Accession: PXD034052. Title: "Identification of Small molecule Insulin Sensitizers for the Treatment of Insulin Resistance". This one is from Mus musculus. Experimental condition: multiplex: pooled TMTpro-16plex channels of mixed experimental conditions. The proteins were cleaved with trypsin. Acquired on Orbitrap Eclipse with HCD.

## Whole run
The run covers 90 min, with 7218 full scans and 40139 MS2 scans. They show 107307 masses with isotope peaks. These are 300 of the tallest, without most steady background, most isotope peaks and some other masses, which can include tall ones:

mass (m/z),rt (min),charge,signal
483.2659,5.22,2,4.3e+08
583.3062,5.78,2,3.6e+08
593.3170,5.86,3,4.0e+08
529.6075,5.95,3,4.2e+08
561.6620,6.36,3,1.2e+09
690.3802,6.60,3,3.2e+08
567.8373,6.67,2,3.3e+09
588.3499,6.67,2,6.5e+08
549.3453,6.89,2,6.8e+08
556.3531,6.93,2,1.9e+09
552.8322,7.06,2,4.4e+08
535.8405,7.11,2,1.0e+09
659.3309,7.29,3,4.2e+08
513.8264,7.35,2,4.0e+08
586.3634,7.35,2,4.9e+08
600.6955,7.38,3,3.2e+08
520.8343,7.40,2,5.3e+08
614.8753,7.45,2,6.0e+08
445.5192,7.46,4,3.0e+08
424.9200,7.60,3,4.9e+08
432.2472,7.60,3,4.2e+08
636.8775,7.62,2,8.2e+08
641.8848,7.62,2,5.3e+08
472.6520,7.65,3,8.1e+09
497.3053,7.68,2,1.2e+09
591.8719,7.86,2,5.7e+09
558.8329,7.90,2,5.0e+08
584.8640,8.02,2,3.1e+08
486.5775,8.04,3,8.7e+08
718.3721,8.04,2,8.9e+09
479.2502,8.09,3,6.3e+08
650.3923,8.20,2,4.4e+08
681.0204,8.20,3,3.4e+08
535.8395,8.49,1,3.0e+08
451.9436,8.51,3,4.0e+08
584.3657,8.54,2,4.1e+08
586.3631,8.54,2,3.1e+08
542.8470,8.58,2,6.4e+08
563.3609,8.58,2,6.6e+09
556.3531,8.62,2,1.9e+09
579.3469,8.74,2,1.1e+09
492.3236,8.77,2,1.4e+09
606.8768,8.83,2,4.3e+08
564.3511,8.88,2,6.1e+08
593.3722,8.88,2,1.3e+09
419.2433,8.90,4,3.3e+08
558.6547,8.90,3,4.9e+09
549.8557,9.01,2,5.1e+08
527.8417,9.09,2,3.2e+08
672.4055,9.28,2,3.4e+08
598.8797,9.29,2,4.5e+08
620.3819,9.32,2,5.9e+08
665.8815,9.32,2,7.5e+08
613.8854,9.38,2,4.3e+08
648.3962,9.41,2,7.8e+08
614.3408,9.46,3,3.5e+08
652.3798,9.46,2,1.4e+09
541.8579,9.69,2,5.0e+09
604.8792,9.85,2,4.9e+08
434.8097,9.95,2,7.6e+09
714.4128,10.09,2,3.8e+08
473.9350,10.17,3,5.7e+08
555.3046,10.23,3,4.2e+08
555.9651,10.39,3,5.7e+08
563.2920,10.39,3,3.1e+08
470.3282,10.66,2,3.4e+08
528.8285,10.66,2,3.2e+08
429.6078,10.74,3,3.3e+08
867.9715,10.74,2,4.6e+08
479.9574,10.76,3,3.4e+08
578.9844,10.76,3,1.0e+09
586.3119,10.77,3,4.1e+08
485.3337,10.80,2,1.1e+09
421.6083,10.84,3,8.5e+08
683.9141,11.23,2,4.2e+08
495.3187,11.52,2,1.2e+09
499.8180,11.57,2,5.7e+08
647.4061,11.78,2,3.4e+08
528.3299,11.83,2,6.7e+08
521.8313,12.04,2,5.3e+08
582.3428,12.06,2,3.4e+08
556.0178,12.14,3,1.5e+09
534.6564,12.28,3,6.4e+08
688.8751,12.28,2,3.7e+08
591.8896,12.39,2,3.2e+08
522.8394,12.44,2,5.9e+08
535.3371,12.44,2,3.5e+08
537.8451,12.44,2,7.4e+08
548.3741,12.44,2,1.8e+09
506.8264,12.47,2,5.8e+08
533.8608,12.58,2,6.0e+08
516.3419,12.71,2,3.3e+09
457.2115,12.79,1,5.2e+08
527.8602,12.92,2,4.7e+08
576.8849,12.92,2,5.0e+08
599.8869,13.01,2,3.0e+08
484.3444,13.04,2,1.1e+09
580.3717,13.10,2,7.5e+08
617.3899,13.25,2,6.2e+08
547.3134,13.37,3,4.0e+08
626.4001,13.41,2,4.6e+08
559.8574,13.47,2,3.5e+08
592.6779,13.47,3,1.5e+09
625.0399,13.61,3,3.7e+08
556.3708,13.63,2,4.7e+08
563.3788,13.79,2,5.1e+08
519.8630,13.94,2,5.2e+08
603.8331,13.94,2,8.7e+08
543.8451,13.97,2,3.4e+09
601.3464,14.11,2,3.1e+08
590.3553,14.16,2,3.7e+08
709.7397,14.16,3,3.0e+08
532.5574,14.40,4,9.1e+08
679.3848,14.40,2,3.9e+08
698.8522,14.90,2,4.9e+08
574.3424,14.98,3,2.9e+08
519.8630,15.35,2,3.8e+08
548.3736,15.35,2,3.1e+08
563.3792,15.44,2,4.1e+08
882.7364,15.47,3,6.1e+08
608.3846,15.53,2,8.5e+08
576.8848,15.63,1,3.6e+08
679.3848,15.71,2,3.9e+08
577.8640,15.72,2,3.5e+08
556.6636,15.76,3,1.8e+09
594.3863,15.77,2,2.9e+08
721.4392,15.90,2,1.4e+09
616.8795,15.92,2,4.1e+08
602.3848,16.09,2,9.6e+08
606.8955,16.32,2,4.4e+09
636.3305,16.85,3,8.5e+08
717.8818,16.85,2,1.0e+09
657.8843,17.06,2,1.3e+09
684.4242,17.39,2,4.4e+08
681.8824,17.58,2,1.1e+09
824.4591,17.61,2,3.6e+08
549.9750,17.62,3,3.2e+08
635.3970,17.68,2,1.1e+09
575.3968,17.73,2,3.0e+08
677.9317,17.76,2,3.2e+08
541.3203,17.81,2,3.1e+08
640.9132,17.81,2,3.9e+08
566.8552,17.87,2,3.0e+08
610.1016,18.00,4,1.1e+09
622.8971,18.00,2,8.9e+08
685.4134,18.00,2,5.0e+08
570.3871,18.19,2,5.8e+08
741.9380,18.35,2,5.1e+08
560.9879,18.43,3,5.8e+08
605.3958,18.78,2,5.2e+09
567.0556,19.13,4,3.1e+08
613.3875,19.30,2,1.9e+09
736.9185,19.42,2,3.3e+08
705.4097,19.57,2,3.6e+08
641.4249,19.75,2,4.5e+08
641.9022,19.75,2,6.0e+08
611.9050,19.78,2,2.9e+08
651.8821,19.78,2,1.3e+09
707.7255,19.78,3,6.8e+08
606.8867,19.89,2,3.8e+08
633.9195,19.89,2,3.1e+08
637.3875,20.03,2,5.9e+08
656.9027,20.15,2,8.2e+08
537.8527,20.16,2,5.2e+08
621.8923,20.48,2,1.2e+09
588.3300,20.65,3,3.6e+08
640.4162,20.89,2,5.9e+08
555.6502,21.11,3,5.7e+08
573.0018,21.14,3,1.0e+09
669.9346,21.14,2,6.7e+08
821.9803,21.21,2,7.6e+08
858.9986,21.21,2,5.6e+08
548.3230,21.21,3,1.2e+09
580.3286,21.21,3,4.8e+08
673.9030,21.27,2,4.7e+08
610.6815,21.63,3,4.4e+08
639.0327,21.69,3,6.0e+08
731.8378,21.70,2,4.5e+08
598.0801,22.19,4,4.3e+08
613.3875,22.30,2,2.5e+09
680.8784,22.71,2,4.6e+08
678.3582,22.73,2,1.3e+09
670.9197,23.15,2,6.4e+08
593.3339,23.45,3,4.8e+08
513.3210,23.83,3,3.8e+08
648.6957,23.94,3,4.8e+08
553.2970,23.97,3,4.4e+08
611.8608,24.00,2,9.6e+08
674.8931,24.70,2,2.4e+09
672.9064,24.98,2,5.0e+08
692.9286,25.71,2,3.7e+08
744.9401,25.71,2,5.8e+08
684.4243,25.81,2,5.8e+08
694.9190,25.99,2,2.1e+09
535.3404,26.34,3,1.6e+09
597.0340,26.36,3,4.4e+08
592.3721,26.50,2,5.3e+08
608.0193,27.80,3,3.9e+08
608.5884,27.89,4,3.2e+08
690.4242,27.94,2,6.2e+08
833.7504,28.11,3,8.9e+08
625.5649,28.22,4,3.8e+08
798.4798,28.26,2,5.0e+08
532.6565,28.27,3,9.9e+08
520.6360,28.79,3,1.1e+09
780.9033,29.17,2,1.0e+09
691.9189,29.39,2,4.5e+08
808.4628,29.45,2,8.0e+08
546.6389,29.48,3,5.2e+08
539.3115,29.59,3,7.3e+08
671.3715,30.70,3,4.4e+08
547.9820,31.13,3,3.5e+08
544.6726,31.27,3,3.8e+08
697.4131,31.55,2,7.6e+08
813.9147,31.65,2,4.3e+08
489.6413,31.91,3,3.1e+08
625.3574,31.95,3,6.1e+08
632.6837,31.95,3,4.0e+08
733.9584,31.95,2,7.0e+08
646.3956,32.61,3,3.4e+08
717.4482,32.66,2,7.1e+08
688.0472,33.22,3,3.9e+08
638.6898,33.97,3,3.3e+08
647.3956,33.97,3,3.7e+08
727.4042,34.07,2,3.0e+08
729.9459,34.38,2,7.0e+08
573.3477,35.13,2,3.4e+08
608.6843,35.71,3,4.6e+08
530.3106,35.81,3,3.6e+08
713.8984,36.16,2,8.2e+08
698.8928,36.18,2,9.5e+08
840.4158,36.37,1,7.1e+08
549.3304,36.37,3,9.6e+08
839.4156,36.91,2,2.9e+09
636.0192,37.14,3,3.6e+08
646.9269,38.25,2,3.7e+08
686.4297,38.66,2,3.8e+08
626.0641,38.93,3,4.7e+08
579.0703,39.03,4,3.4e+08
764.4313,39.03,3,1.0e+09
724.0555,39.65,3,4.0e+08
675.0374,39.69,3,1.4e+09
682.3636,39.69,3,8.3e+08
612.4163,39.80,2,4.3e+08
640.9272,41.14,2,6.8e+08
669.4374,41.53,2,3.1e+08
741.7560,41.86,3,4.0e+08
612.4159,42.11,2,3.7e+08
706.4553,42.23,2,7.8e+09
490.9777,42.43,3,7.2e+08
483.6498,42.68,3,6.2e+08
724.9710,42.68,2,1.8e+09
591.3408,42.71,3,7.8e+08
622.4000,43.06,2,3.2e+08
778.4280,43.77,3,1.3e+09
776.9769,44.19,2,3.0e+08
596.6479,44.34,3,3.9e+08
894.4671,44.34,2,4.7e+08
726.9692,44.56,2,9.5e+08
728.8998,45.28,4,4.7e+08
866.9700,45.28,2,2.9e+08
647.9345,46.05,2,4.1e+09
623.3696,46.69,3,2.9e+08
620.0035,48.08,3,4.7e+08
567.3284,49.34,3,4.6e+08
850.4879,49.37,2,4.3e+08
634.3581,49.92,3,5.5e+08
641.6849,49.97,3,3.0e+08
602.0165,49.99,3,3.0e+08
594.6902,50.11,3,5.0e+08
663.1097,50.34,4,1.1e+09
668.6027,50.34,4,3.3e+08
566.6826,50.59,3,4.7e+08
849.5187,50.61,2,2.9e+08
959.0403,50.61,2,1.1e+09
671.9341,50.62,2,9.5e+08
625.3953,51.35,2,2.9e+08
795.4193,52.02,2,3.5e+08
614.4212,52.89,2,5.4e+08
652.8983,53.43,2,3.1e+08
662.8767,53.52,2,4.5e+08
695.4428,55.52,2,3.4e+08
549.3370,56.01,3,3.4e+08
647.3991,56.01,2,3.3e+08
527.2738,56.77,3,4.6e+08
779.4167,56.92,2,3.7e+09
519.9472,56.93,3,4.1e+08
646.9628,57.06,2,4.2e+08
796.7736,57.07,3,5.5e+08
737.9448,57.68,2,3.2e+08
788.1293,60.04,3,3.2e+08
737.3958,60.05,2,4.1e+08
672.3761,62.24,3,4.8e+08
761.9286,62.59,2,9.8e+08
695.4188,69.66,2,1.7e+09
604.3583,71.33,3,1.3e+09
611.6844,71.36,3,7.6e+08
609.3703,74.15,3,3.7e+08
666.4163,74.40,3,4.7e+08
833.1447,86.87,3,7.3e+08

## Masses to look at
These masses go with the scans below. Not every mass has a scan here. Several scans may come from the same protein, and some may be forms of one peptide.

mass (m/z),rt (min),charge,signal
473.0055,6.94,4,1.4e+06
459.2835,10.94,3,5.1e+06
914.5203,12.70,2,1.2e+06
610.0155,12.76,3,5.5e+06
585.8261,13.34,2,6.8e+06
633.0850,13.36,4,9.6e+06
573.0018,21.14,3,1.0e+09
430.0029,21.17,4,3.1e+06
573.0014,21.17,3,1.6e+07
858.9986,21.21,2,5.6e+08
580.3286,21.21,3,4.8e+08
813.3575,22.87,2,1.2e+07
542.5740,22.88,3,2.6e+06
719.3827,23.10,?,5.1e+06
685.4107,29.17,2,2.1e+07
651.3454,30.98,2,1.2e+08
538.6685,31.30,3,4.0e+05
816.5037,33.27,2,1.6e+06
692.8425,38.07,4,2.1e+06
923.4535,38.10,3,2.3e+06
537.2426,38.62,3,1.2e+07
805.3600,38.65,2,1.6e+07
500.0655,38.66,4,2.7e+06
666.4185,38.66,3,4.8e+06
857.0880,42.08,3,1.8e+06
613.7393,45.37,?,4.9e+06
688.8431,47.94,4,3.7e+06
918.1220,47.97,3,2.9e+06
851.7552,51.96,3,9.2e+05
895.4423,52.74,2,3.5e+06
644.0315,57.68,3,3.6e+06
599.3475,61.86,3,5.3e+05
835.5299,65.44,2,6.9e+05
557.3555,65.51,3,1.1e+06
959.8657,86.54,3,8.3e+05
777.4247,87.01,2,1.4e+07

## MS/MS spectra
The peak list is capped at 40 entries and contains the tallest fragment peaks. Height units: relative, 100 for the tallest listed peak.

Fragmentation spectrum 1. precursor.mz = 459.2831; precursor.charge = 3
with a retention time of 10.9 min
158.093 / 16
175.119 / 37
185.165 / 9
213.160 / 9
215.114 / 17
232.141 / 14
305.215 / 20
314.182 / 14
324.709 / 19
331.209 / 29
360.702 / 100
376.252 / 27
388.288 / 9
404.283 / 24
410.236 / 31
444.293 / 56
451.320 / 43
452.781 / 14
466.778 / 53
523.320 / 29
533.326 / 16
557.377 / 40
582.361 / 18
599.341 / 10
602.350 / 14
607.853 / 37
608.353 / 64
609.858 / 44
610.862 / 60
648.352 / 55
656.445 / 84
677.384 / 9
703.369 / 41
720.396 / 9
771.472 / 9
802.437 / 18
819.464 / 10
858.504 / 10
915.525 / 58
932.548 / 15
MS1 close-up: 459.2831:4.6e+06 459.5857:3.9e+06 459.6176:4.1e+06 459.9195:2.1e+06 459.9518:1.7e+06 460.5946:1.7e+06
Assigned peaks: y1-NH3 158.093; y1 175.119; int. VI-CO 185.165; int. VI 213.160; y2-NH3 215.114; y2 232.141; whole tag 305.215; y3-NH3 314.182; y3 331.209; b4²⁺ 360.702; b5²⁺ 410.236; y4 444.293; b6²⁺ 466.778; b7²⁺ 523.320; y5 557.377; y6 656.445; b4-NH3 703.369; b4 720.396; y7 771.472; b5-NH3 802.437; b5 819.464; y8 858.504; y9 915.525; b6 932.548
ID: (+304.21)-RGSDVIIVGR (very high)
From: Uridine 5'-monophosphate synthase (Umps, P13439)

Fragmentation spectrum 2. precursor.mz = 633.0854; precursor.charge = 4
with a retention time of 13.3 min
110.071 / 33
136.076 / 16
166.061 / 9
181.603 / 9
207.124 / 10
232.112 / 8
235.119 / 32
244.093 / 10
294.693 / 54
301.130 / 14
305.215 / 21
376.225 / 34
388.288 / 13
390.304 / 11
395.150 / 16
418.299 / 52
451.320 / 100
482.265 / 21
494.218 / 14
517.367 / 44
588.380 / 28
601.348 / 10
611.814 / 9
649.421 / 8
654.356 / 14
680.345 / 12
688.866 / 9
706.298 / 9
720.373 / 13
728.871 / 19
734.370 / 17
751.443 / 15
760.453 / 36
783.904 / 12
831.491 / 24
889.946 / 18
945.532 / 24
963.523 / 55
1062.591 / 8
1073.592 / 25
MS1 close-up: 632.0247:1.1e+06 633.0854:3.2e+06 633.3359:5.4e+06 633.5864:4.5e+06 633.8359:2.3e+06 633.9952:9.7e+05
Assigned peaks: H immonium 110.071; Y immonium 136.076; int. PH-CO 207.124; int. PH 235.119; int. DQ 244.093; y2²⁺ 294.693; int. YH 301.130; whole tag 305.215; y3²⁺ 376.225; a1 390.304; int. PHC(+57.02) 395.150; b1 418.299; y1 451.320; y5²⁺ 482.265; int. PHC(+57.02)V 494.218; b2 517.367; y2 588.380; y7²⁺ 611.814; b9²⁺ 654.356; y8²⁺ 680.345; int. PHC(+57.02)VPD 706.298; y9²⁺ 728.871; b10²⁺ 734.370; y3 751.443; b4 760.453; b11²⁺ 783.904; b5 831.491; b13²⁺ 889.946; b6 945.532; y5 963.523; y6 1062.591; b7 1073.592
ID: (+304.21)-IVDQANQPHC(+57.02)VPDYHK(+304.21) (very high)
From: Zyxin (Zyx, Q62523)

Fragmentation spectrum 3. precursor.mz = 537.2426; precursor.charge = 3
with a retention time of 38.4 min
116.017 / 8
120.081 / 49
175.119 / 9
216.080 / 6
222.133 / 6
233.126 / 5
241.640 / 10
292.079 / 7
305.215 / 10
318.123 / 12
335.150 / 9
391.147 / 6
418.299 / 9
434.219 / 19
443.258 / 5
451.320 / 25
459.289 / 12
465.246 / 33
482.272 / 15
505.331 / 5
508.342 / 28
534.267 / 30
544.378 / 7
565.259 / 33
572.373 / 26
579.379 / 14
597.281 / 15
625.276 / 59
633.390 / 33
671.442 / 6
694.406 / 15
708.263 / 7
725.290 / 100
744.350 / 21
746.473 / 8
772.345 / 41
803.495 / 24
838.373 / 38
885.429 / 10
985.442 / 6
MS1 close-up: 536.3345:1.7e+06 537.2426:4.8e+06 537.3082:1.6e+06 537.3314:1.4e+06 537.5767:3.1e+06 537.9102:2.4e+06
Assigned peaks: F immonium 120.081; y1 175.119; int. C(+57.02)M 292.079; whole tag 305.215; y2-NH3 318.123; y2 335.150; int. C(+57.02)MV 391.147; y3 434.219; b1 465.246; y4 565.259; a2 597.281; b2 625.276; y5-NH3 708.263; y5 725.290; a3 744.350; b3 772.345; y6 838.373; b4 885.429; y7 985.442
ID: (+304.21)-C(+57.02)C(+57.02)FLC(+57.02)MVC(+57.02)R (very high)
From: Cysteine and glycine-rich protein 2 (Csrp2, P97314)

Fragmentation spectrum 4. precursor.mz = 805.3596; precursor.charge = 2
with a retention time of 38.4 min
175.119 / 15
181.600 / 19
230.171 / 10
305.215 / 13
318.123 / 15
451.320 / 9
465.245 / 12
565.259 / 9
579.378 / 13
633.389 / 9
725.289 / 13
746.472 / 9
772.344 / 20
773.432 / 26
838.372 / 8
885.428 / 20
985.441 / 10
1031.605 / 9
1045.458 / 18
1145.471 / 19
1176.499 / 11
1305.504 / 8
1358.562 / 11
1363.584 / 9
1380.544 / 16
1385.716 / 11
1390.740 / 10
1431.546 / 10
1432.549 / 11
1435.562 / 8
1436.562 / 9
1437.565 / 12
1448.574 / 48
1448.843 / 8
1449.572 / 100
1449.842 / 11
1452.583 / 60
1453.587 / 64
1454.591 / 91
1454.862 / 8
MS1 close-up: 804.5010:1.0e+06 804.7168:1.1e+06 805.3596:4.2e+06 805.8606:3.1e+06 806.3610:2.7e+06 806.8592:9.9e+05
The same neutral mass as scan 3, at another charge and at about the same time. Recurring here: that scan's b1, b3, b4, y1, y4, y5, y6 and y7.
Assigned peaks: y1 175.119; whole tag 305.215; y2-NH3 318.123; b1 465.245; y4 565.259; y5 725.289; b3 772.344; y6 838.372; b4 885.428; y7 985.441; b5 1045.458; y8 1145.471; b6 1176.499
ID: (+304.21)-C(+57.02)C(+57.02)FLC(+57.02)MVC(+57.02)R (very high)
From: Cysteine and glycine-rich protein 2 (Csrp2, P97314)

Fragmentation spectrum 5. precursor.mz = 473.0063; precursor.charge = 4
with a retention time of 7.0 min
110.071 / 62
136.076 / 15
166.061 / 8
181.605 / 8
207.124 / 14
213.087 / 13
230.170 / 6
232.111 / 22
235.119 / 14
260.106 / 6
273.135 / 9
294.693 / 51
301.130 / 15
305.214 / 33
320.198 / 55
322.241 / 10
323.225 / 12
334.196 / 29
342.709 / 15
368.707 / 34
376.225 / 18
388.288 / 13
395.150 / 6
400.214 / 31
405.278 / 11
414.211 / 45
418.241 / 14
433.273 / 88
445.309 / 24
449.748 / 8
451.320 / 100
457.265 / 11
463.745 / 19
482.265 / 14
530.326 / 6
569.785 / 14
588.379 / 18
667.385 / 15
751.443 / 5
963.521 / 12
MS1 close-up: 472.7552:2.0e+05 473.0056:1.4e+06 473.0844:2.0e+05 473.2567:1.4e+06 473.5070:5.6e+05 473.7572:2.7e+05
Against scan 2, the neutral mass is about 640.32 Da lighter. Shared peaks include that scan's y1, y2, y2²⁺, y3, y3²⁺, y5 and y5²⁺. Moved by the same mass, divided by the ion's charge: that scan's b7 to 433.273 (b1 here), b9²⁺ to 334.196 (b3²⁺ here), b10²⁺ to 414.211 (b4²⁺ here), b11²⁺ to 463.745 (b5²⁺ here), b13²⁺ to 569.785 (b7²⁺ here).
Assigned peaks: H immonium 110.071; Y immonium 136.076; int. PH-CO 207.124; int. PD 213.087; int. C(+57.02)V-CO 232.111; int. PH 235.119; int. C(+57.02)V 260.106; int. YH-CO 273.135; y2²⁺ 294.693; int. YH 301.130; whole tag 305.214; b3²⁺ 334.196; y3²⁺ 376.225; int. PHC(+57.02) 395.150; a1 405.278; b4²⁺ 414.211; b1 433.273; y1 451.320; b5²⁺ 463.745; y5²⁺ 482.265; b2 530.326; b7²⁺ 569.785; y2 588.379; b3 667.385; y3 751.443; y5 963.521
ID: (+304.21)-QPHC(+57.02)VPDYHK(+304.21) (very high)
From: Zyxin (Zyx, Q62523)

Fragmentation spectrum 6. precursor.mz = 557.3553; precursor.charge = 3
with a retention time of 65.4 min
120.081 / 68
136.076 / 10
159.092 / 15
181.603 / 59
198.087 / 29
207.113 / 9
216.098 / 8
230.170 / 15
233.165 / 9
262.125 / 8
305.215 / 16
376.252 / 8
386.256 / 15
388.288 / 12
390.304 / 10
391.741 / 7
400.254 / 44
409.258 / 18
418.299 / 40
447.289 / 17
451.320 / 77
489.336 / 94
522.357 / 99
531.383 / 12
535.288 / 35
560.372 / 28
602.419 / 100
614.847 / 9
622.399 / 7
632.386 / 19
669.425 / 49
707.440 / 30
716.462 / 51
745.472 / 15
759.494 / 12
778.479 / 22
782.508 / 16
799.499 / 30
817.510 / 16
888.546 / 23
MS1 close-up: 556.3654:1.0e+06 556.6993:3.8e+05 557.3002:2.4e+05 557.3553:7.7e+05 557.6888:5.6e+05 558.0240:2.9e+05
Assigned peaks: F immonium 120.081; int. NT-H2O 198.087; int. NT 216.098; whole tag 305.215; a1 390.304; b1 418.299; y1 451.320; b2 489.336; y2 522.357; b3 602.419; y3 669.425; b4 716.462; y4 782.508; b5-H2O 799.499; b5 817.510; b6 888.546
ID: (+304.21)-LALNTALFAK(+304.21) (very high)
From: Sorting nexin-1 (Snx1, Q9WV80)

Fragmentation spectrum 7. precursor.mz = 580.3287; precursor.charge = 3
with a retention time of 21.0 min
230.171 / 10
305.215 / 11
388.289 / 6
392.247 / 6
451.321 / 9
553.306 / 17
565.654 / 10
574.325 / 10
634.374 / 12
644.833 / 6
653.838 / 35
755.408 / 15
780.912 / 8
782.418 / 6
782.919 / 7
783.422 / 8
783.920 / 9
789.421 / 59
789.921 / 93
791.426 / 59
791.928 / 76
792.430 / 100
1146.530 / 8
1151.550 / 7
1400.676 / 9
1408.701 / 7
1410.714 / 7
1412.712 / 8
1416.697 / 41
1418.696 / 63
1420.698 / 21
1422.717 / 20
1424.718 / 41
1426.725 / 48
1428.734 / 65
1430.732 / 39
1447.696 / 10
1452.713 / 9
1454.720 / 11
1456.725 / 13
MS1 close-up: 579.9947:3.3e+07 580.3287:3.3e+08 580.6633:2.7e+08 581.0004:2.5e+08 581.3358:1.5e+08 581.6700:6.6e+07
Assigned peaks: none made
ID: none found

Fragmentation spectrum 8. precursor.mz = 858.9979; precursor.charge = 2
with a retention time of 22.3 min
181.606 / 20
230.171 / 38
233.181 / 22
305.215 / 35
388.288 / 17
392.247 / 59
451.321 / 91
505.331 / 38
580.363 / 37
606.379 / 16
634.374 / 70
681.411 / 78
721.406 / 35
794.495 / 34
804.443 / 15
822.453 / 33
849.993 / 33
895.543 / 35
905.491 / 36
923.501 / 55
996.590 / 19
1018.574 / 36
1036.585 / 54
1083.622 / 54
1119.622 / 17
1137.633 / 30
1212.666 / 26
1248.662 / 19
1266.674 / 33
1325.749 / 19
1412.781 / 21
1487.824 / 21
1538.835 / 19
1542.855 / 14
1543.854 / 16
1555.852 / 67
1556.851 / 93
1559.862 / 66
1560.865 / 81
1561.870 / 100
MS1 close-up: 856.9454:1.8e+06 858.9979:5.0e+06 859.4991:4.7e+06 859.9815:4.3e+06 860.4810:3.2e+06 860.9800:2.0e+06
Assigned peaks: whole tag 305.215; b1 392.247; y1 451.321; b2 505.331; y2 580.363; a3 606.379; b3 634.374; y3 681.411; b4 721.406; y4 794.495; b5-H2O 804.443; b5 822.453; parent-H2O²⁺ 849.993; y5 895.543; b6-H2O 905.491; b6 923.501; y6 996.590; b7-H2O 1018.574; b7 1036.585; y7 1083.622; b8-H2O 1119.622; b8 1137.633; y8 1212.666; b9-H2O 1248.662; b9 1266.674; y9 1325.749
ID: (+304.21)-SLESTTLTEK(+304.21) (very high)
From: Cysteine and glycine-rich protein 2 (Csrp2, P97314)

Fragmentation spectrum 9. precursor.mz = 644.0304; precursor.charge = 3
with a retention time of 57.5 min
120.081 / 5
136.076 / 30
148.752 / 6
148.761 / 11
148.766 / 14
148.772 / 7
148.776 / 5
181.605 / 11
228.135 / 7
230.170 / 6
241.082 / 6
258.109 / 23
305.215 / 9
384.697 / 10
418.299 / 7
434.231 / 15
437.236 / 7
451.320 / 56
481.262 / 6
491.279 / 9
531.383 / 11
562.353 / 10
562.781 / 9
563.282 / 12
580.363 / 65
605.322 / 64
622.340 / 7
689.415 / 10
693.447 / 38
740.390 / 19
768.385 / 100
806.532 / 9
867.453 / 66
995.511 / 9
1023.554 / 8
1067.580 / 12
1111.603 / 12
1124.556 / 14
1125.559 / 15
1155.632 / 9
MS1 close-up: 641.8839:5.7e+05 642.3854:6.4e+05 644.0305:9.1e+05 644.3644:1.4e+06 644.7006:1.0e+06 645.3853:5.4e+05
Assigned peaks: Y immonium 136.076; int. VQ 228.135; int. QE 258.109; whole tag 305.215; y1 451.320; b2 491.279; y2-H2O 562.353; y2 580.363; b3 605.322; y3 693.447; a4 740.390; b4 768.385; y4 806.532; b5 867.453; b6 995.511; b7 1124.556; b7 13C 1125.559
ID: (+304.21)-GENYVQELLEK(+304.21) (very high)
From: Pyridoxal phosphate homeostasis protein (Plpbp, Q9Z2Y8)

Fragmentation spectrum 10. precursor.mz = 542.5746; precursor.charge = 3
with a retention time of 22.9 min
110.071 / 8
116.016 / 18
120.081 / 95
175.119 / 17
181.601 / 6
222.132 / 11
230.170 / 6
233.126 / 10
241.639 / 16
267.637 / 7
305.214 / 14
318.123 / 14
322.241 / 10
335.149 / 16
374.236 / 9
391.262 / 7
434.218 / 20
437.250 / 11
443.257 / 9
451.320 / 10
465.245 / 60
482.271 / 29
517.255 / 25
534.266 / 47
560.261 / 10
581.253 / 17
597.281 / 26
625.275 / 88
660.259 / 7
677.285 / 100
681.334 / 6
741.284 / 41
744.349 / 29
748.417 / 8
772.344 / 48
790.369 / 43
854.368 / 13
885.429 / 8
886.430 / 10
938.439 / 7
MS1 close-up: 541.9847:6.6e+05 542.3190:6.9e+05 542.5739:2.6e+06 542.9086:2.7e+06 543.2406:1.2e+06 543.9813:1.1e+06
Against scan 3, this peptide measures about 16.00 Da heavier. Shared peaks include scan 3's b1, b2, b3, b4, y1, y2 and y3. Moved by the same mass: scan 3's y4 to 581.253, y5 to 741.284, y6 to 854.368.
Assigned peaks: F immonium 120.081; y1 175.119; whole tag 305.214; y2-NH3 318.123; y2 335.149; y3 434.218; a1 437.250; b1 465.245; y4-CH4SO 517.255; y4 581.253; a2 597.281; b2 625.275; y5-CH4SO 677.285; y5 741.284; a3 744.349; b3 772.344; y6-CH4SO 790.369; y6 854.368; b4 885.429
ID: (+304.21)-C(+57.02)C(+57.02)FLC(+57.02)M(+15.99)VC(+57.02)R (very high)
From: Cysteine and glycine-rich protein 2 (Csrp2, P97314)

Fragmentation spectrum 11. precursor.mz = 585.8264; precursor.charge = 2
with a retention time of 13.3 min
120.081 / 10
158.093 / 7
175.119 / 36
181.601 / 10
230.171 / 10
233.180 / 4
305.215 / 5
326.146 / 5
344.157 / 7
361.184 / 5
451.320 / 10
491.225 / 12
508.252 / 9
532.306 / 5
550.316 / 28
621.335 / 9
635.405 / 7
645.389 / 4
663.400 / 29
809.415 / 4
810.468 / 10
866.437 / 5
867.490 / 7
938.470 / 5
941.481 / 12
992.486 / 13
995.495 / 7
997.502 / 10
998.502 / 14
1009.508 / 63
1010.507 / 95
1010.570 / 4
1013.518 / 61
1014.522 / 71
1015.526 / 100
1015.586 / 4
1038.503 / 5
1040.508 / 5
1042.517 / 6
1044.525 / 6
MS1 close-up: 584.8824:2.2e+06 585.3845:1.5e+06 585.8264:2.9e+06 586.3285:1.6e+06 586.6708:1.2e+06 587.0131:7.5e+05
Assigned peaks: F immonium 120.081; y1-NH3 158.093; y1 175.119; whole tag 305.215; y3-NH3 344.157; y3 361.184; y4-NH3 491.225; y4 508.252; b3-H2O 532.306; b3 550.316; y5 621.335; a4 635.405; b4-H2O 645.389; b4 663.400; y7 809.415; b5 810.468; b6 867.490
ID: (+304.21)-GSTIFGER (very high)
From: Pyridoxal phosphate homeostasis protein (Plpbp, Q9Z2Y8)

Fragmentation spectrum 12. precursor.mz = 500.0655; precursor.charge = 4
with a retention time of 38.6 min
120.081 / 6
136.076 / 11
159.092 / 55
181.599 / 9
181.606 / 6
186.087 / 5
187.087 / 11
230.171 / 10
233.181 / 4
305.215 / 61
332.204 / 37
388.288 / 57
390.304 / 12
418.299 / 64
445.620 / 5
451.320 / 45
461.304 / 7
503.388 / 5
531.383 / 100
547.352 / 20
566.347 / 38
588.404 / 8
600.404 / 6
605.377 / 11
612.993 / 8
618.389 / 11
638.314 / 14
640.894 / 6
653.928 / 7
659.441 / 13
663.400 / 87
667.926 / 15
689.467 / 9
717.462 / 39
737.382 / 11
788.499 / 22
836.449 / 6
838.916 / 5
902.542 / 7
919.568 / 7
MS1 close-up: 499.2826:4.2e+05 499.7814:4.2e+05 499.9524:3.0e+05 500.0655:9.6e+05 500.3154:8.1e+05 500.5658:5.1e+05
Assigned peaks: W immonium 159.092; int. AN 186.087; whole tag 305.215; y3²⁺ 332.204; a1 390.304; b1 418.299; y1 451.320; a2 503.388; b2 531.383; int. NK(+304.21) 547.352; y2 566.347; y5²⁺ 605.377; int. ANK(+304.21) 618.389; y6²⁺ 640.894; y3 663.400; b6²⁺ 667.926; a3 689.467; b3 717.462; b4 788.499; b5 902.542
ID: (+304.21)-LLWANK(+304.21)PDK(+304.21) (very high)
From: Sorting nexin-1 (Snx1, Q9WV80)

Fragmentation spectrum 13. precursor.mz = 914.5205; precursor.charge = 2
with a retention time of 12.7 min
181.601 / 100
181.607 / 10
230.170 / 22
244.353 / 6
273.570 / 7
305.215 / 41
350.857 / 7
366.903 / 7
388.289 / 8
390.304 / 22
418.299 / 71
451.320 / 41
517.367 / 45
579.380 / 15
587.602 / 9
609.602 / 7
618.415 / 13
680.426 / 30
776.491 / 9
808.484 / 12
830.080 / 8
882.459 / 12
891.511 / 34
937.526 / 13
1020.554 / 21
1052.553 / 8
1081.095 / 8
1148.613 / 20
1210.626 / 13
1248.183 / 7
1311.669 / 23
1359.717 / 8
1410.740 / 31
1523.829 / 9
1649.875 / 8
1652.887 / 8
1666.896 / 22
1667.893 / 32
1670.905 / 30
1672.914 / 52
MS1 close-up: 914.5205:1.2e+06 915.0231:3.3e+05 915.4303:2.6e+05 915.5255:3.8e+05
Assigned peaks: whole tag 305.215; a1 390.304; b1 418.299; y1 451.320; b2 517.367; y2 579.380; b3 618.415; y3 680.426; b5 776.491; y4 808.484; b6 891.511; y5 937.526; b7 1020.554; y6 1052.553; b8 1148.613; y8 1210.626; y9 1311.669; b10-H2O 1359.717; y10 1410.740
ID: (+304.21)-IVTGTDEQTQK(+304.21) (very high)
From: Importin subunit alpha-1 (Kpna2, P52293)

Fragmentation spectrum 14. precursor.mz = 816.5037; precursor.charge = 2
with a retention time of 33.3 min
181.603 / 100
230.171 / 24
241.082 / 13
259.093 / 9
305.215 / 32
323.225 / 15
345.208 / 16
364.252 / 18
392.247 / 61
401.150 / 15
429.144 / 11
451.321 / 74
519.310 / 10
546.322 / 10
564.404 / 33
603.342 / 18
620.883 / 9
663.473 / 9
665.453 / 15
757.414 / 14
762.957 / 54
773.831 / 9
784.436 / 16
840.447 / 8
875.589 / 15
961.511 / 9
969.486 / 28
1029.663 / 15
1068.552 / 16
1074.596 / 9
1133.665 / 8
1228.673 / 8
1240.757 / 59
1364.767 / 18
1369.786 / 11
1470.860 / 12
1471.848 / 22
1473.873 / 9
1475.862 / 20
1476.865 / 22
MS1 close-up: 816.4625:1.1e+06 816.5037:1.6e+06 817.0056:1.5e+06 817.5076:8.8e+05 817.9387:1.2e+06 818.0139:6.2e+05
Assigned peaks: whole tag 305.215; a1 364.252; b1 392.247; y1 451.321; b3 546.322; y2 564.404; b4 603.342; y10²⁺ 620.883; y3 665.453; b6 757.414; y5 875.589; y7 1029.663; y10 1240.757
ID: (+304.21)-SPGGPGPLTLK(+304.21) (very high)
From: Zyxin (Zyx, Q62523)

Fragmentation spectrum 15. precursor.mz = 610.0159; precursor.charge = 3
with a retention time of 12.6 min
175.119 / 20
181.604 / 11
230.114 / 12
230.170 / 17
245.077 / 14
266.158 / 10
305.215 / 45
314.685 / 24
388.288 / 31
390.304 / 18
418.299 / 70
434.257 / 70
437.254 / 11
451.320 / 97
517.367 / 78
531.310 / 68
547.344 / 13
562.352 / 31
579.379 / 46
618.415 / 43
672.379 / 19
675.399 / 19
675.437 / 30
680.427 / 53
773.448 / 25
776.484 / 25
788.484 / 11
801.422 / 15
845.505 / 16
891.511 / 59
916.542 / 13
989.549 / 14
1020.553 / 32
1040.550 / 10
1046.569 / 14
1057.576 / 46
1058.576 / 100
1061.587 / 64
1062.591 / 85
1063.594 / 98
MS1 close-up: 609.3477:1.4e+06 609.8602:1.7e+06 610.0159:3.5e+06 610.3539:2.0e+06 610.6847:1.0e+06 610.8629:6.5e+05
The same neutral mass as scan 13, in a different charge state and at about the same time. Recurring here: scan 13's b2, b3, b5, b6, b7, y1, y2 and y3.
Assigned peaks: whole tag 305.215; a1 390.304; b1 418.299; y1 451.320; b2 517.367; y2-NH3 562.352; y2 579.379; b3 618.415; b4 675.437; y3 680.427; b5 776.484; b6 891.511; b7 1020.553
ID: (+304.21)-IVTGTDEQTQK(+304.21) (very high)
From: Importin subunit alpha-1 (Kpna2, P52293)

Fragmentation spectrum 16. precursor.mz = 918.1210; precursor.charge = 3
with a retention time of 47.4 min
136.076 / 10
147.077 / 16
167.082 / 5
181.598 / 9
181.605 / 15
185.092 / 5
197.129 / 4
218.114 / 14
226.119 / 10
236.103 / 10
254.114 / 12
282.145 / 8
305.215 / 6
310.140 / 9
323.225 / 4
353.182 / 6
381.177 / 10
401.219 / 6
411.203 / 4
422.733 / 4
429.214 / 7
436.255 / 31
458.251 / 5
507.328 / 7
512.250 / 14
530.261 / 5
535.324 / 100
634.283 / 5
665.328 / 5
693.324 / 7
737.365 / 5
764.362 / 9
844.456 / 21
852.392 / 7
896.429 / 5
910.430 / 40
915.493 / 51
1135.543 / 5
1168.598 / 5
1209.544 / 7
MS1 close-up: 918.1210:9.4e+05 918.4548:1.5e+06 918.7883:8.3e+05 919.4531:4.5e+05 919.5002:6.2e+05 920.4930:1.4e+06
Assigned peaks: Y immonium 136.076; y1 147.077; int. PS-H2O 167.082; int. PS 185.092; int. VP 197.129; y2 218.114; int. PQ 226.119; int. PPS 282.145; whole tag 305.215; int. PPD 310.140; y3 381.177; int. PPSF 429.214; b1 436.255; a2 507.328; int. PPSFT 530.261; b2 535.324; int. PPSFTY 693.324; b5 844.456; y8 910.430; b6 915.493; y10 1135.543; b9-H2O 1168.598
ID: (+304.21)-MVPPDAPSSVSTGSPQPPSFTYAQ (high)
From: Zyxin (Zyx, Q62523)

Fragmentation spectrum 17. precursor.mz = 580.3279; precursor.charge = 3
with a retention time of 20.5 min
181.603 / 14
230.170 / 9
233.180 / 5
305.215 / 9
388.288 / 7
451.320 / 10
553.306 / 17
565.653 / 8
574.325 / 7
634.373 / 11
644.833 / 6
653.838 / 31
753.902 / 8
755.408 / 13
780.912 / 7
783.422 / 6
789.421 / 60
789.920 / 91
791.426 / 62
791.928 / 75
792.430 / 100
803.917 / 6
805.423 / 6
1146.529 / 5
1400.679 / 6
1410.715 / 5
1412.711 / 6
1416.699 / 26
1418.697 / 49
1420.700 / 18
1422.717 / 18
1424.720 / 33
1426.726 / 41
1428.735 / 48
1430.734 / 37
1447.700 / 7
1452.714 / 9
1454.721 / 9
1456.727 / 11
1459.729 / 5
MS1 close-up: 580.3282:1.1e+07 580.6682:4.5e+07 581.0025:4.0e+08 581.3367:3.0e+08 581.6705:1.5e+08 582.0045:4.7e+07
Assigned peaks: none made
ID: no confident match

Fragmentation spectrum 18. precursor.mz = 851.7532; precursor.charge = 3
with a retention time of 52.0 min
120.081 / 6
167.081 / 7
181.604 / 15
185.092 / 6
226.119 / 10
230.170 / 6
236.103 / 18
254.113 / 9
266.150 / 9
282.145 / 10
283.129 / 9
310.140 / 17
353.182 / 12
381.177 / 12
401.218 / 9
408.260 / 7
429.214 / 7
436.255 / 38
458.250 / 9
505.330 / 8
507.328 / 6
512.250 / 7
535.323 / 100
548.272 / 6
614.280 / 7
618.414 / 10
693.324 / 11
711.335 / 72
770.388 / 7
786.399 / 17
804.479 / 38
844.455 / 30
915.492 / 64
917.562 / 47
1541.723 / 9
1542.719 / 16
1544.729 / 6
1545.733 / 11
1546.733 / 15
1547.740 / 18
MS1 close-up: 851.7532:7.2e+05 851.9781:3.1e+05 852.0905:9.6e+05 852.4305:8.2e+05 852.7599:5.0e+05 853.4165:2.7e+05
Compared with scan 16, the neutral mass is about 199.10 Da lighter. Shared peaks include scan 16's b1, b2, b5 and b6. Moved by the same mass: scan 16's y8 to 711.335 (y6 here).
Assigned peaks: F immonium 120.081; int. PS-H2O 167.081; int. PS 185.092; int. PQ 226.119; int. PPS 282.145; y2 283.129; int. PPD 310.140; int. PPDA 381.177; a1 408.260; int. PPSF 429.214; b1 436.255; a2 507.328; b2 535.323; y5 614.280; y6-H2O 693.324; y6 711.335; b5 844.455; b6 915.492; y15 1541.723; y15 13C 1542.719
ID: (+304.21)-MVPPDAPSSVSTGSPQPPSFTY (high)
From: Zyxin (Zyx, Q62523)

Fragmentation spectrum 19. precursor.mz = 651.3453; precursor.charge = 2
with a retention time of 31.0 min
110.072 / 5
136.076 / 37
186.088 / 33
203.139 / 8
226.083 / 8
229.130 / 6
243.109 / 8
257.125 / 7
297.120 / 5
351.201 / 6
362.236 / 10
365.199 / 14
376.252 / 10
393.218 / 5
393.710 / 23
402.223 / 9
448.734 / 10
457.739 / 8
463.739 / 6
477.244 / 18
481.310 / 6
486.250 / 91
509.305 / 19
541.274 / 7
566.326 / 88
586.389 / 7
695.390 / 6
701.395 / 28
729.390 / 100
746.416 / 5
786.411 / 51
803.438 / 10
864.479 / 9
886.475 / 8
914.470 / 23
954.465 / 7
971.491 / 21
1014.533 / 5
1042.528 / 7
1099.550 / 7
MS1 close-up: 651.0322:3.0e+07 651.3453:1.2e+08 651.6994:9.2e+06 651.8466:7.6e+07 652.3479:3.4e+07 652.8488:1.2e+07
Assigned peaks: Y immonium 136.076; int. GQ 186.088; y2 203.139; int. GQG 243.109; int. QGA 257.125; b1 362.236; a2 481.310; b2 509.305; b3 566.326; a4 701.395; b4 729.390; b5 786.411; a6 886.475; b6 914.470; b7-NH3 954.465; b7 971.491; a8 1014.533; b8 1042.528; b9 1099.550
ID: (+304.21)-GFGYGQGAGAL (very high)
From: Cysteine and glycine-rich protein 2 (Csrp2, P97314)

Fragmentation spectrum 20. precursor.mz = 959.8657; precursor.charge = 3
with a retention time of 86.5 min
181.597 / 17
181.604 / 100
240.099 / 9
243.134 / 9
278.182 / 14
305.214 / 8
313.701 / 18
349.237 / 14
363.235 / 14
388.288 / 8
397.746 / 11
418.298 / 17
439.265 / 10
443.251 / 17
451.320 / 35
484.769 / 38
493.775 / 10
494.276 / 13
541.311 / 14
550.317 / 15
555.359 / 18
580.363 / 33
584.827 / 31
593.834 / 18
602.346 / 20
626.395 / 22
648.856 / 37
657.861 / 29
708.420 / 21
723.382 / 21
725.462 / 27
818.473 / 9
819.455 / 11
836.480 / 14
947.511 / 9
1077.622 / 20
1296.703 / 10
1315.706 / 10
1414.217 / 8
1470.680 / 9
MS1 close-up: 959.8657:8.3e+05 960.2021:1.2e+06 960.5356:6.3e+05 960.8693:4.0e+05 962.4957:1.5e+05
Assigned peaks: int. LE 243.134; b2²⁺ 278.182; whole tag 305.214; b3²⁺ 313.701; b4²⁺ 363.235; b1 418.298; b5²⁺ 443.251; y1 451.320; b6-H2O²⁺ 484.769; b6²⁺ 493.775; b7-H2O²⁺ 541.311; b7²⁺ 550.317; b2 555.359; y2 580.363; b8-H2O²⁺ 584.827; b8²⁺ 593.834; b3 626.395; b9-H2O²⁺ 648.856; b9²⁺ 657.861; y3 708.420; b10²⁺ 723.382; b4 725.462; y4-H2O 818.473; y4-NH3 819.455; y4 836.480; y5-NH3 947.511; y6 1077.622; b9-H2O 1296.703
ID: (+304.21)-LHAVC(+57.02)TLSQMLEILQQQEK(+304.21) (very high)
From: Uridine 5'-monophosphate synthase (Umps, P13439)

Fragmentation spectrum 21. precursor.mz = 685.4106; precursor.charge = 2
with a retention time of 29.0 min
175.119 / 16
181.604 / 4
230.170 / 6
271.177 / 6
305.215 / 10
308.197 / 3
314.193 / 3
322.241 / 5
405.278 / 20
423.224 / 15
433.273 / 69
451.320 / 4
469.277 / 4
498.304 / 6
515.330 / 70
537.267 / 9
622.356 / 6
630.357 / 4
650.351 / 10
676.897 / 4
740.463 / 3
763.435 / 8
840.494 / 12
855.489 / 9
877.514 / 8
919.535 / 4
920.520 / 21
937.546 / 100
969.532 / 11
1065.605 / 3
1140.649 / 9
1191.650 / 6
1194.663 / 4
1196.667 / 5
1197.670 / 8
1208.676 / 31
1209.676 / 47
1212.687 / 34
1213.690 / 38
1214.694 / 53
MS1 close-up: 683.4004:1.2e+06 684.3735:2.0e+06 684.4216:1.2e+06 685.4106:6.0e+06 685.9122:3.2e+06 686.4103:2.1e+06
Assigned peaks: y1 175.119; y2-NH3 271.177; whole tag 305.215; int. PPI 308.197; a1 405.278; int. PPID 423.224; b1 433.273; y8²⁺ 469.277; y4-NH3 498.304; y4 515.330; int. PPIDN 537.267; y5 630.357; int. PPIDNI 650.351; parent-NH3²⁺ 676.897; b4 740.463; y7 840.494; b5 855.489; y8-H2O 919.535; y8-NH3 920.520; y8 937.546; b6 969.532
ID: (+304.21)-QPPIDNIIR (very high)
From: Importin subunit alpha-1 (Kpna2, P52293)

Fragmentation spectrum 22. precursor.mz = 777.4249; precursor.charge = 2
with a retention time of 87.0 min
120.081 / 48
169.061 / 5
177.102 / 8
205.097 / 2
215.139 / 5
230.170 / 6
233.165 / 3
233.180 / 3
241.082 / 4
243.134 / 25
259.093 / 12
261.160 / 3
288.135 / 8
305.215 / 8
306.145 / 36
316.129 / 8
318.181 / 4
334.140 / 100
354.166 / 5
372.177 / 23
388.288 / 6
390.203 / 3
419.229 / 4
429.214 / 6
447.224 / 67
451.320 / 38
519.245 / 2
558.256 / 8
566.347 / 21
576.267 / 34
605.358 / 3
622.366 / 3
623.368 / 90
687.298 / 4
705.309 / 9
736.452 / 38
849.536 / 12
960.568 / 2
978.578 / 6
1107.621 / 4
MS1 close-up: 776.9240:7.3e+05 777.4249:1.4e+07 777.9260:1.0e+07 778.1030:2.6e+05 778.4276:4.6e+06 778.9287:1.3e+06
Assigned peaks: F immonium 120.081; b2-H2O 169.061; int. GF-CO 177.102; int. GF 205.097; int. LE-CO 215.139; int. FL-CO 233.165; int. EE-H2O 241.082; int. LE 243.134; int. EE 259.093; int. FL 261.160; whole tag 305.215; a3 306.145; b3-H2O 316.129; int. GFL 318.181; b3 334.140; int. LEE-H2O 354.166; int. LEE 372.177; int. FLE 390.203; a4 419.229; b4-H2O 429.214; b4 447.224; y1 451.320; int. FLEE 519.245; b5-H2O 558.256; y2 566.347; b5 576.267; y3-H2O 605.358; y3 623.368; b6-H2O 687.298; b6 705.309; y4 736.452; y5 849.536; y6-H2O 960.568; y6 978.578; y7 1107.621
ID: (+42.01)-SGFLEELLGDK(+304.21) (very high)
From: Nucleoredoxin (Nxn, P97346)

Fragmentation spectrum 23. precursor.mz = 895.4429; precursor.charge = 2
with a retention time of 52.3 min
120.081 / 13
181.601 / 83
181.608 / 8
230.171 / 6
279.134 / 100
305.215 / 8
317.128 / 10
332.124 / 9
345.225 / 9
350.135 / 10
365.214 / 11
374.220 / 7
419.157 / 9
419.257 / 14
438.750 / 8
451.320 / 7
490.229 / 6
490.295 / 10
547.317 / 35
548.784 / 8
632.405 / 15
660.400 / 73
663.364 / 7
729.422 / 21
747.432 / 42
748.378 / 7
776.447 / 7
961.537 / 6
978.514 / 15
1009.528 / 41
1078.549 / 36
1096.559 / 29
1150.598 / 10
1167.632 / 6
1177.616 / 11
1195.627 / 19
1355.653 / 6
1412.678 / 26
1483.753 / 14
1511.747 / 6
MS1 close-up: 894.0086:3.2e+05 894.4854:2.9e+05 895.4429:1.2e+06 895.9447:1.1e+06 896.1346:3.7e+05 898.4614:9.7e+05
Assigned peaks: F immonium 120.081; y2 279.134; whole tag 305.215; int. VC(+57.02)G 317.128; int. SFD-H2O 332.124; int. SFD 350.135; b1 419.257; b2 490.295; b3 547.317; a4 632.405; b4 660.400; b5-H2O 729.422; b5 747.432; b7 1009.528; b8-H2O 1078.549; b8 1096.559; a9 1167.632; b9-H2O 1177.616; b9 1195.627; b10 1355.653; b11 1412.678; a12 1483.753; b12 1511.747
ID: (+304.21)-NAGISFDSVC(+57.02)GVPY (very high)
From: Uridine 5'-monophosphate synthase (Umps, P13439)

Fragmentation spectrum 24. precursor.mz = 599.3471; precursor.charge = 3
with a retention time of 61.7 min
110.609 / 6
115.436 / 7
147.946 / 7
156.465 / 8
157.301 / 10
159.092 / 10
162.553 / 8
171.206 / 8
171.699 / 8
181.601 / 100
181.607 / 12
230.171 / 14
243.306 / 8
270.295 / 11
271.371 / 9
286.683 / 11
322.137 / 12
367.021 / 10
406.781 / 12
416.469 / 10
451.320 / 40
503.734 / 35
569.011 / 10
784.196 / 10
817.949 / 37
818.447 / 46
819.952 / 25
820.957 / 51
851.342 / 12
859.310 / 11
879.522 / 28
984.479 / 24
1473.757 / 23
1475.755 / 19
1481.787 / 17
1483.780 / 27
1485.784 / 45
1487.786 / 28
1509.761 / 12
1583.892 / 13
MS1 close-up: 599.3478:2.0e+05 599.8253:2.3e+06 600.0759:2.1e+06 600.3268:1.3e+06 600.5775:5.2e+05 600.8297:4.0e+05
Assigned peaks: none made
ID: no reliable match

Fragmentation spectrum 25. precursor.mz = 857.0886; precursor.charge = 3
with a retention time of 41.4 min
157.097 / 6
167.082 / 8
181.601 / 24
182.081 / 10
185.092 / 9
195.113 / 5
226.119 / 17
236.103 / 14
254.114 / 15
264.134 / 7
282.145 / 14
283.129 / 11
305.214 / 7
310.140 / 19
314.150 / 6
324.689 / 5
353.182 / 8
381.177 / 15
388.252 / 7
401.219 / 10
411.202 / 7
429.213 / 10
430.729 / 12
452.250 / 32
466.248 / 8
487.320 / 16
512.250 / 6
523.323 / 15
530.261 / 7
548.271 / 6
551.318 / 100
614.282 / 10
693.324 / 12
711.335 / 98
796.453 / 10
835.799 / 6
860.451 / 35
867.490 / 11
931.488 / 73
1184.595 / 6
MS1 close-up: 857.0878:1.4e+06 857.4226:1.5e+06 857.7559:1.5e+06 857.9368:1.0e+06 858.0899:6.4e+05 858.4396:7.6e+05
Against scan 18, this peptide measures about 16.01 Da heavier. Shared peaks include that scan's y2, y5 and y6. Moved by the same mass: scan 18's b1 to 452.250, b2 to 551.318, b5 to 860.451, b6 to 931.488.
Assigned peaks: int. PS-CO 157.097; int. PS-H2O 167.082; y1 182.081; int. PS 185.092; int. PP 195.113; int. PQ 226.119; int. PPS-H2O 264.134; int. PPS 282.145; y2 283.129; whole tag 305.214; int. PPD 310.140; int. PPDA 381.177; int. PPSF 429.213; b1 452.250; b2-CH4SO 487.320; a2 523.323; int. PPSFT 530.261; b2 551.318; y5 614.282; y6-H2O 693.324; y6 711.335; b5-CH4SO 796.453; b5 860.451; b6-CH4SO 867.490; b6 931.488; b9-H2O 1184.595
ID: (+304.21)-M(+15.99)VPPDAPSSVSTGSPQPPSFTY (high)
From: Zyxin (Zyx, Q62523)

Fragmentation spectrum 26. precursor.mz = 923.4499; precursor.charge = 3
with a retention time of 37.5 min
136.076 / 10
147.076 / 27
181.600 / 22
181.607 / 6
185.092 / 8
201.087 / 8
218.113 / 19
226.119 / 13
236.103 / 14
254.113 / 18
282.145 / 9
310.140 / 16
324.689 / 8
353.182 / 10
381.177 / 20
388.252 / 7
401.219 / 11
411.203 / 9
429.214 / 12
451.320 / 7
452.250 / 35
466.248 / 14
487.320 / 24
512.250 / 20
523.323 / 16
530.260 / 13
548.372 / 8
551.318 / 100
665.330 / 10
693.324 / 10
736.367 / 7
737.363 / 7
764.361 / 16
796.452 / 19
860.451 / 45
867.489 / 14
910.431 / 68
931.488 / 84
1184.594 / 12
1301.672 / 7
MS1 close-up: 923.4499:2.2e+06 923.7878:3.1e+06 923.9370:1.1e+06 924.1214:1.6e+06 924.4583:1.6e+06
Relative to scan 16, the neutral mass is about 15.99 Da heavier. The peaks in common include that scan's y1, y2, y3 and y8. Moved by the same mass: that scan's b1 to 452.250, b2 to 551.318, b5 to 860.451, b6 to 931.488.
Assigned peaks: Y immonium 136.076; y1 147.076; int. PS 185.092; y2-NH3 201.087; y2 218.113; int. PQ 226.119; int. PPS 282.145; int. PPD 310.140; y3 381.177; int. PPSF 429.214; b1 452.250; b2-CH4SO 487.320; a2 523.323; int. PPSFT 530.260; b2 551.318; int. PPSFTY 693.324; b5-CH4SO 796.452; b5 860.451; b6-CH4SO 867.489; y8 910.431; b6 931.488; b9-H2O 1184.594; b10 1301.672
ID: (+304.21)-M(+15.99)VPPDAPSSVSTGSPQPPSFTYAQ (high)
From: Zyxin (Zyx, Q62523)

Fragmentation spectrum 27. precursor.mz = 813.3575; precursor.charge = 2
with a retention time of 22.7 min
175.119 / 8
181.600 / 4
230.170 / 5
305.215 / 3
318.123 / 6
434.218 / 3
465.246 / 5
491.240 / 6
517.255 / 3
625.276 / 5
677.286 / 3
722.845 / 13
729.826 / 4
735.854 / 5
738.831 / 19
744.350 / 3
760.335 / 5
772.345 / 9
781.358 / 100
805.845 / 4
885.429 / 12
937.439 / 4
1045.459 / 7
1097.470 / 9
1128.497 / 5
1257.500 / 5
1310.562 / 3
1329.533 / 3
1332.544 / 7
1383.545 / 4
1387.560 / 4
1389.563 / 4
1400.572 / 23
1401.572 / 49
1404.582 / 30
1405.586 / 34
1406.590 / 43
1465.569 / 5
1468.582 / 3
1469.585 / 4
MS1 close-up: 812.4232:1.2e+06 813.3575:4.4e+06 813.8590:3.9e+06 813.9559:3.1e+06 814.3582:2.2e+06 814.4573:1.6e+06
The same neutral mass as scan 10, at another charge and at about the same time. Shared peaks include scan 10's b1, b2, b3, b4, y1 and y3.
Assigned peaks: y1 175.119; whole tag 305.215; y2-NH3 318.123; y3 434.218; b1 465.246; y4-CH4SO 517.255; b2 625.276; y5-CH4SO 677.286; a3 744.350; b3 772.345; parent-CH4SO²⁺ 781.358; b4 885.429; y7-CH4SO 937.439; b5 1045.459; y8-CH4SO 1097.470; b6-CH4SO 1128.497
ID: (+304.21)-C(+57.02)C(+57.02)FLC(+57.02)M(+15.99)VC(+57.02)R (high)
From: Cysteine and glycine-rich protein 2 (Csrp2, P97314)

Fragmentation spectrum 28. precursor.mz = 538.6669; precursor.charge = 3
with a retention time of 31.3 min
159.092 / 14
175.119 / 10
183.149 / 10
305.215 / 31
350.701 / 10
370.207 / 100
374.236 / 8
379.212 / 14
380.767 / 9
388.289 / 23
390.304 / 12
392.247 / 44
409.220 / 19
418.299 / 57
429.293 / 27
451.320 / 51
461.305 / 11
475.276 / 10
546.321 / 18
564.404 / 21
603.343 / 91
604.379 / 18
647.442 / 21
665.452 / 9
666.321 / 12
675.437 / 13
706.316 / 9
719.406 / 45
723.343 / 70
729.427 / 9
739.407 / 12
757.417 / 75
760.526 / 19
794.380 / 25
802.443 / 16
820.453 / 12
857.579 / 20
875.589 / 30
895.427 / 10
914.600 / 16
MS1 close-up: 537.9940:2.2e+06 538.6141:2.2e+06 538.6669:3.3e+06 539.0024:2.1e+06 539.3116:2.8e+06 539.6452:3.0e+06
Against scan 14, the neutral mass is about 18.01 Da lighter. The peaks in common include scan 14's b1, b3, b4, b6, y1 and y2. Shifted by that mass: that scan's y3 to 647.442, y5 to 857.579.
Assigned peaks: whole tag 305.215; y4²⁺ 380.767; b1 392.247; y5²⁺ 429.293; y1 451.320; a2 461.305; b3 546.321; y2 564.404; b4 603.343; y3 647.442; a6 729.427; b6-H2O 739.407; b6 757.417; y4 760.526; y5 857.579; y6 914.600
ID: (+304.21)-SPGGPGPLT(-18.01)LK(+304.21) (moderate)
From: Zyxin (Zyx, Q62523), if the peptide is right

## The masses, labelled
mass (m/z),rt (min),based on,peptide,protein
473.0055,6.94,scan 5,(+304.21)-QPHC(+57.02)VPDYHK(+304.21),Zyx
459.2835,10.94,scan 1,(+304.21)-RGSDVIIVGR,Umps
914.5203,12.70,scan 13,(+304.21)-IVTGTDEQTQK(+304.21),Kpna2
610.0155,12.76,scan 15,(+304.21)-IVTGTDEQTQK(+304.21),Kpna2
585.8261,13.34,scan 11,(+304.21)-GSTIFGER,Plpbp
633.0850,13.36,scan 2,(+304.21)-IVDQANQPHC(+57.02)VPDYHK(+304.21),Zyx
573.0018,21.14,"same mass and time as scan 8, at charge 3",(+304.21)-SLESTTLTEK(+304.21),Csrp2
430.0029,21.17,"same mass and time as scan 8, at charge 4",(+304.21)-SLESTTLTEK(+304.21),Csrp2
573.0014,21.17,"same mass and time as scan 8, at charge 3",(+304.21)-SLESTTLTEK(+304.21),Csrp2
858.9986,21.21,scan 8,(+304.21)-SLESTTLTEK(+304.21),Csrp2
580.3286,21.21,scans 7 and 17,not assigned,-
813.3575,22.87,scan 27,(+304.21)-C(+57.02)C(+57.02)FLC(+57.02)M(+15.99)VC(+57.02)R,Csrp2
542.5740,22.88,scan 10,(+304.21)-C(+57.02)C(+57.02)FLC(+57.02)M(+15.99)VC(+57.02)R,Csrp2
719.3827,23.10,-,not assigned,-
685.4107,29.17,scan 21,(+304.21)-QPPIDNIIR,Kpna2
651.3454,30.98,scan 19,(+304.21)-GFGYGQGAGAL,Csrp2
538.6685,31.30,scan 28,(+304.21)-SPGGPGPLT(-18.01)LK(+304.21) (uncertain),"Zyx, if the peptide is right"
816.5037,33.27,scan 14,(+304.21)-SPGGPGPLTLK(+304.21),Zyx
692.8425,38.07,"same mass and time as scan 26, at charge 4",(+304.21)-M(+15.99)VPPDAPSSVSTGSPQPPSFTYAQ,Zyx
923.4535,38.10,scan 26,(+304.21)-M(+15.99)VPPDAPSSVSTGSPQPPSFTYAQ,Zyx
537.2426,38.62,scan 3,(+304.21)-C(+57.02)C(+57.02)FLC(+57.02)MVC(+57.02)R,Csrp2
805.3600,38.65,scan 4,(+304.21)-C(+57.02)C(+57.02)FLC(+57.02)MVC(+57.02)R,Csrp2
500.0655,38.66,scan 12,(+304.21)-LLWANK(+304.21)PDK(+304.21),Snx1
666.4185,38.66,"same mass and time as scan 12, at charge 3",(+304.21)-LLWANK(+304.21)PDK(+304.21),Snx1
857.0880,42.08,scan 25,(+304.21)-M(+15.99)VPPDAPSSVSTGSPQPPSFTY,Zyx
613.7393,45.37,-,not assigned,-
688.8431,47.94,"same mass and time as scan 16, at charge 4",(+304.21)-MVPPDAPSSVSTGSPQPPSFTYAQ,Zyx
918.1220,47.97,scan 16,(+304.21)-MVPPDAPSSVSTGSPQPPSFTYAQ,Zyx
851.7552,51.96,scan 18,(+304.21)-MVPPDAPSSVSTGSPQPPSFTY,Zyx
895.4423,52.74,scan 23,(+304.21)-NAGISFDSVC(+57.02)GVPY,Umps
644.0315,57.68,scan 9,(+304.21)-GENYVQELLEK(+304.21),Plpbp
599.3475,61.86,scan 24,not assigned,-
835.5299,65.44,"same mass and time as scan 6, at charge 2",(+304.21)-LALNTALFAK(+304.21),Snx1
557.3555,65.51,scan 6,(+304.21)-LALNTALFAK(+304.21),Snx1
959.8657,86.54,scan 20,(+304.21)-LHAVC(+57.02)TLSQMLEILQQQEK(+304.21),Umps
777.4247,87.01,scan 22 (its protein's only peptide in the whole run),(+42.01)-SGFLEELLGDK(+304.21),Nxn (rests on one peptide)

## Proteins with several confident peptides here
- Scans 1, 20 and 23: 3 peptides of Uridine 5'-monophosphate synthase (Umps, P13439). These scans cover residues 63-76, 170-188 and 442-451 of its 481 residues.
- Scans 2, 5, 14, 16, 18, 25 and 26: 5 peptides of Zyxin (Zyx, Q62523). These scans cover residues 287-310, 336-346 and 475-490 of its 564 residues. Scan 28 may belong here too.
- Scans 3, 4, 8, 10, 19 and 27: 3 peptides of Cysteine and glycine-rich protein 2 (Csrp2, P97314). These scans cover residues 33-41, 152-161 and 179-189 of its 193 residues.
- Scans 6 and 12: 2 peptides of Sorting nexin-1 (Snx1, Q9WV80). These scans cover residues 340-349 and 437-445 of its 522 residues.
- Scans 9 and 11: 2 peptides of Pyridoxal phosphate homeostasis protein (Plpbp, Q9Z2Y8). These scans cover residues 66-76 and 243-250 of its 274 residues.
- Scans 13, 15 and 21: 2 peptides of Importin subunit alpha-1 (Kpna2, P52293). These scans cover residues 109-117 and 320-330 of its 529 residues.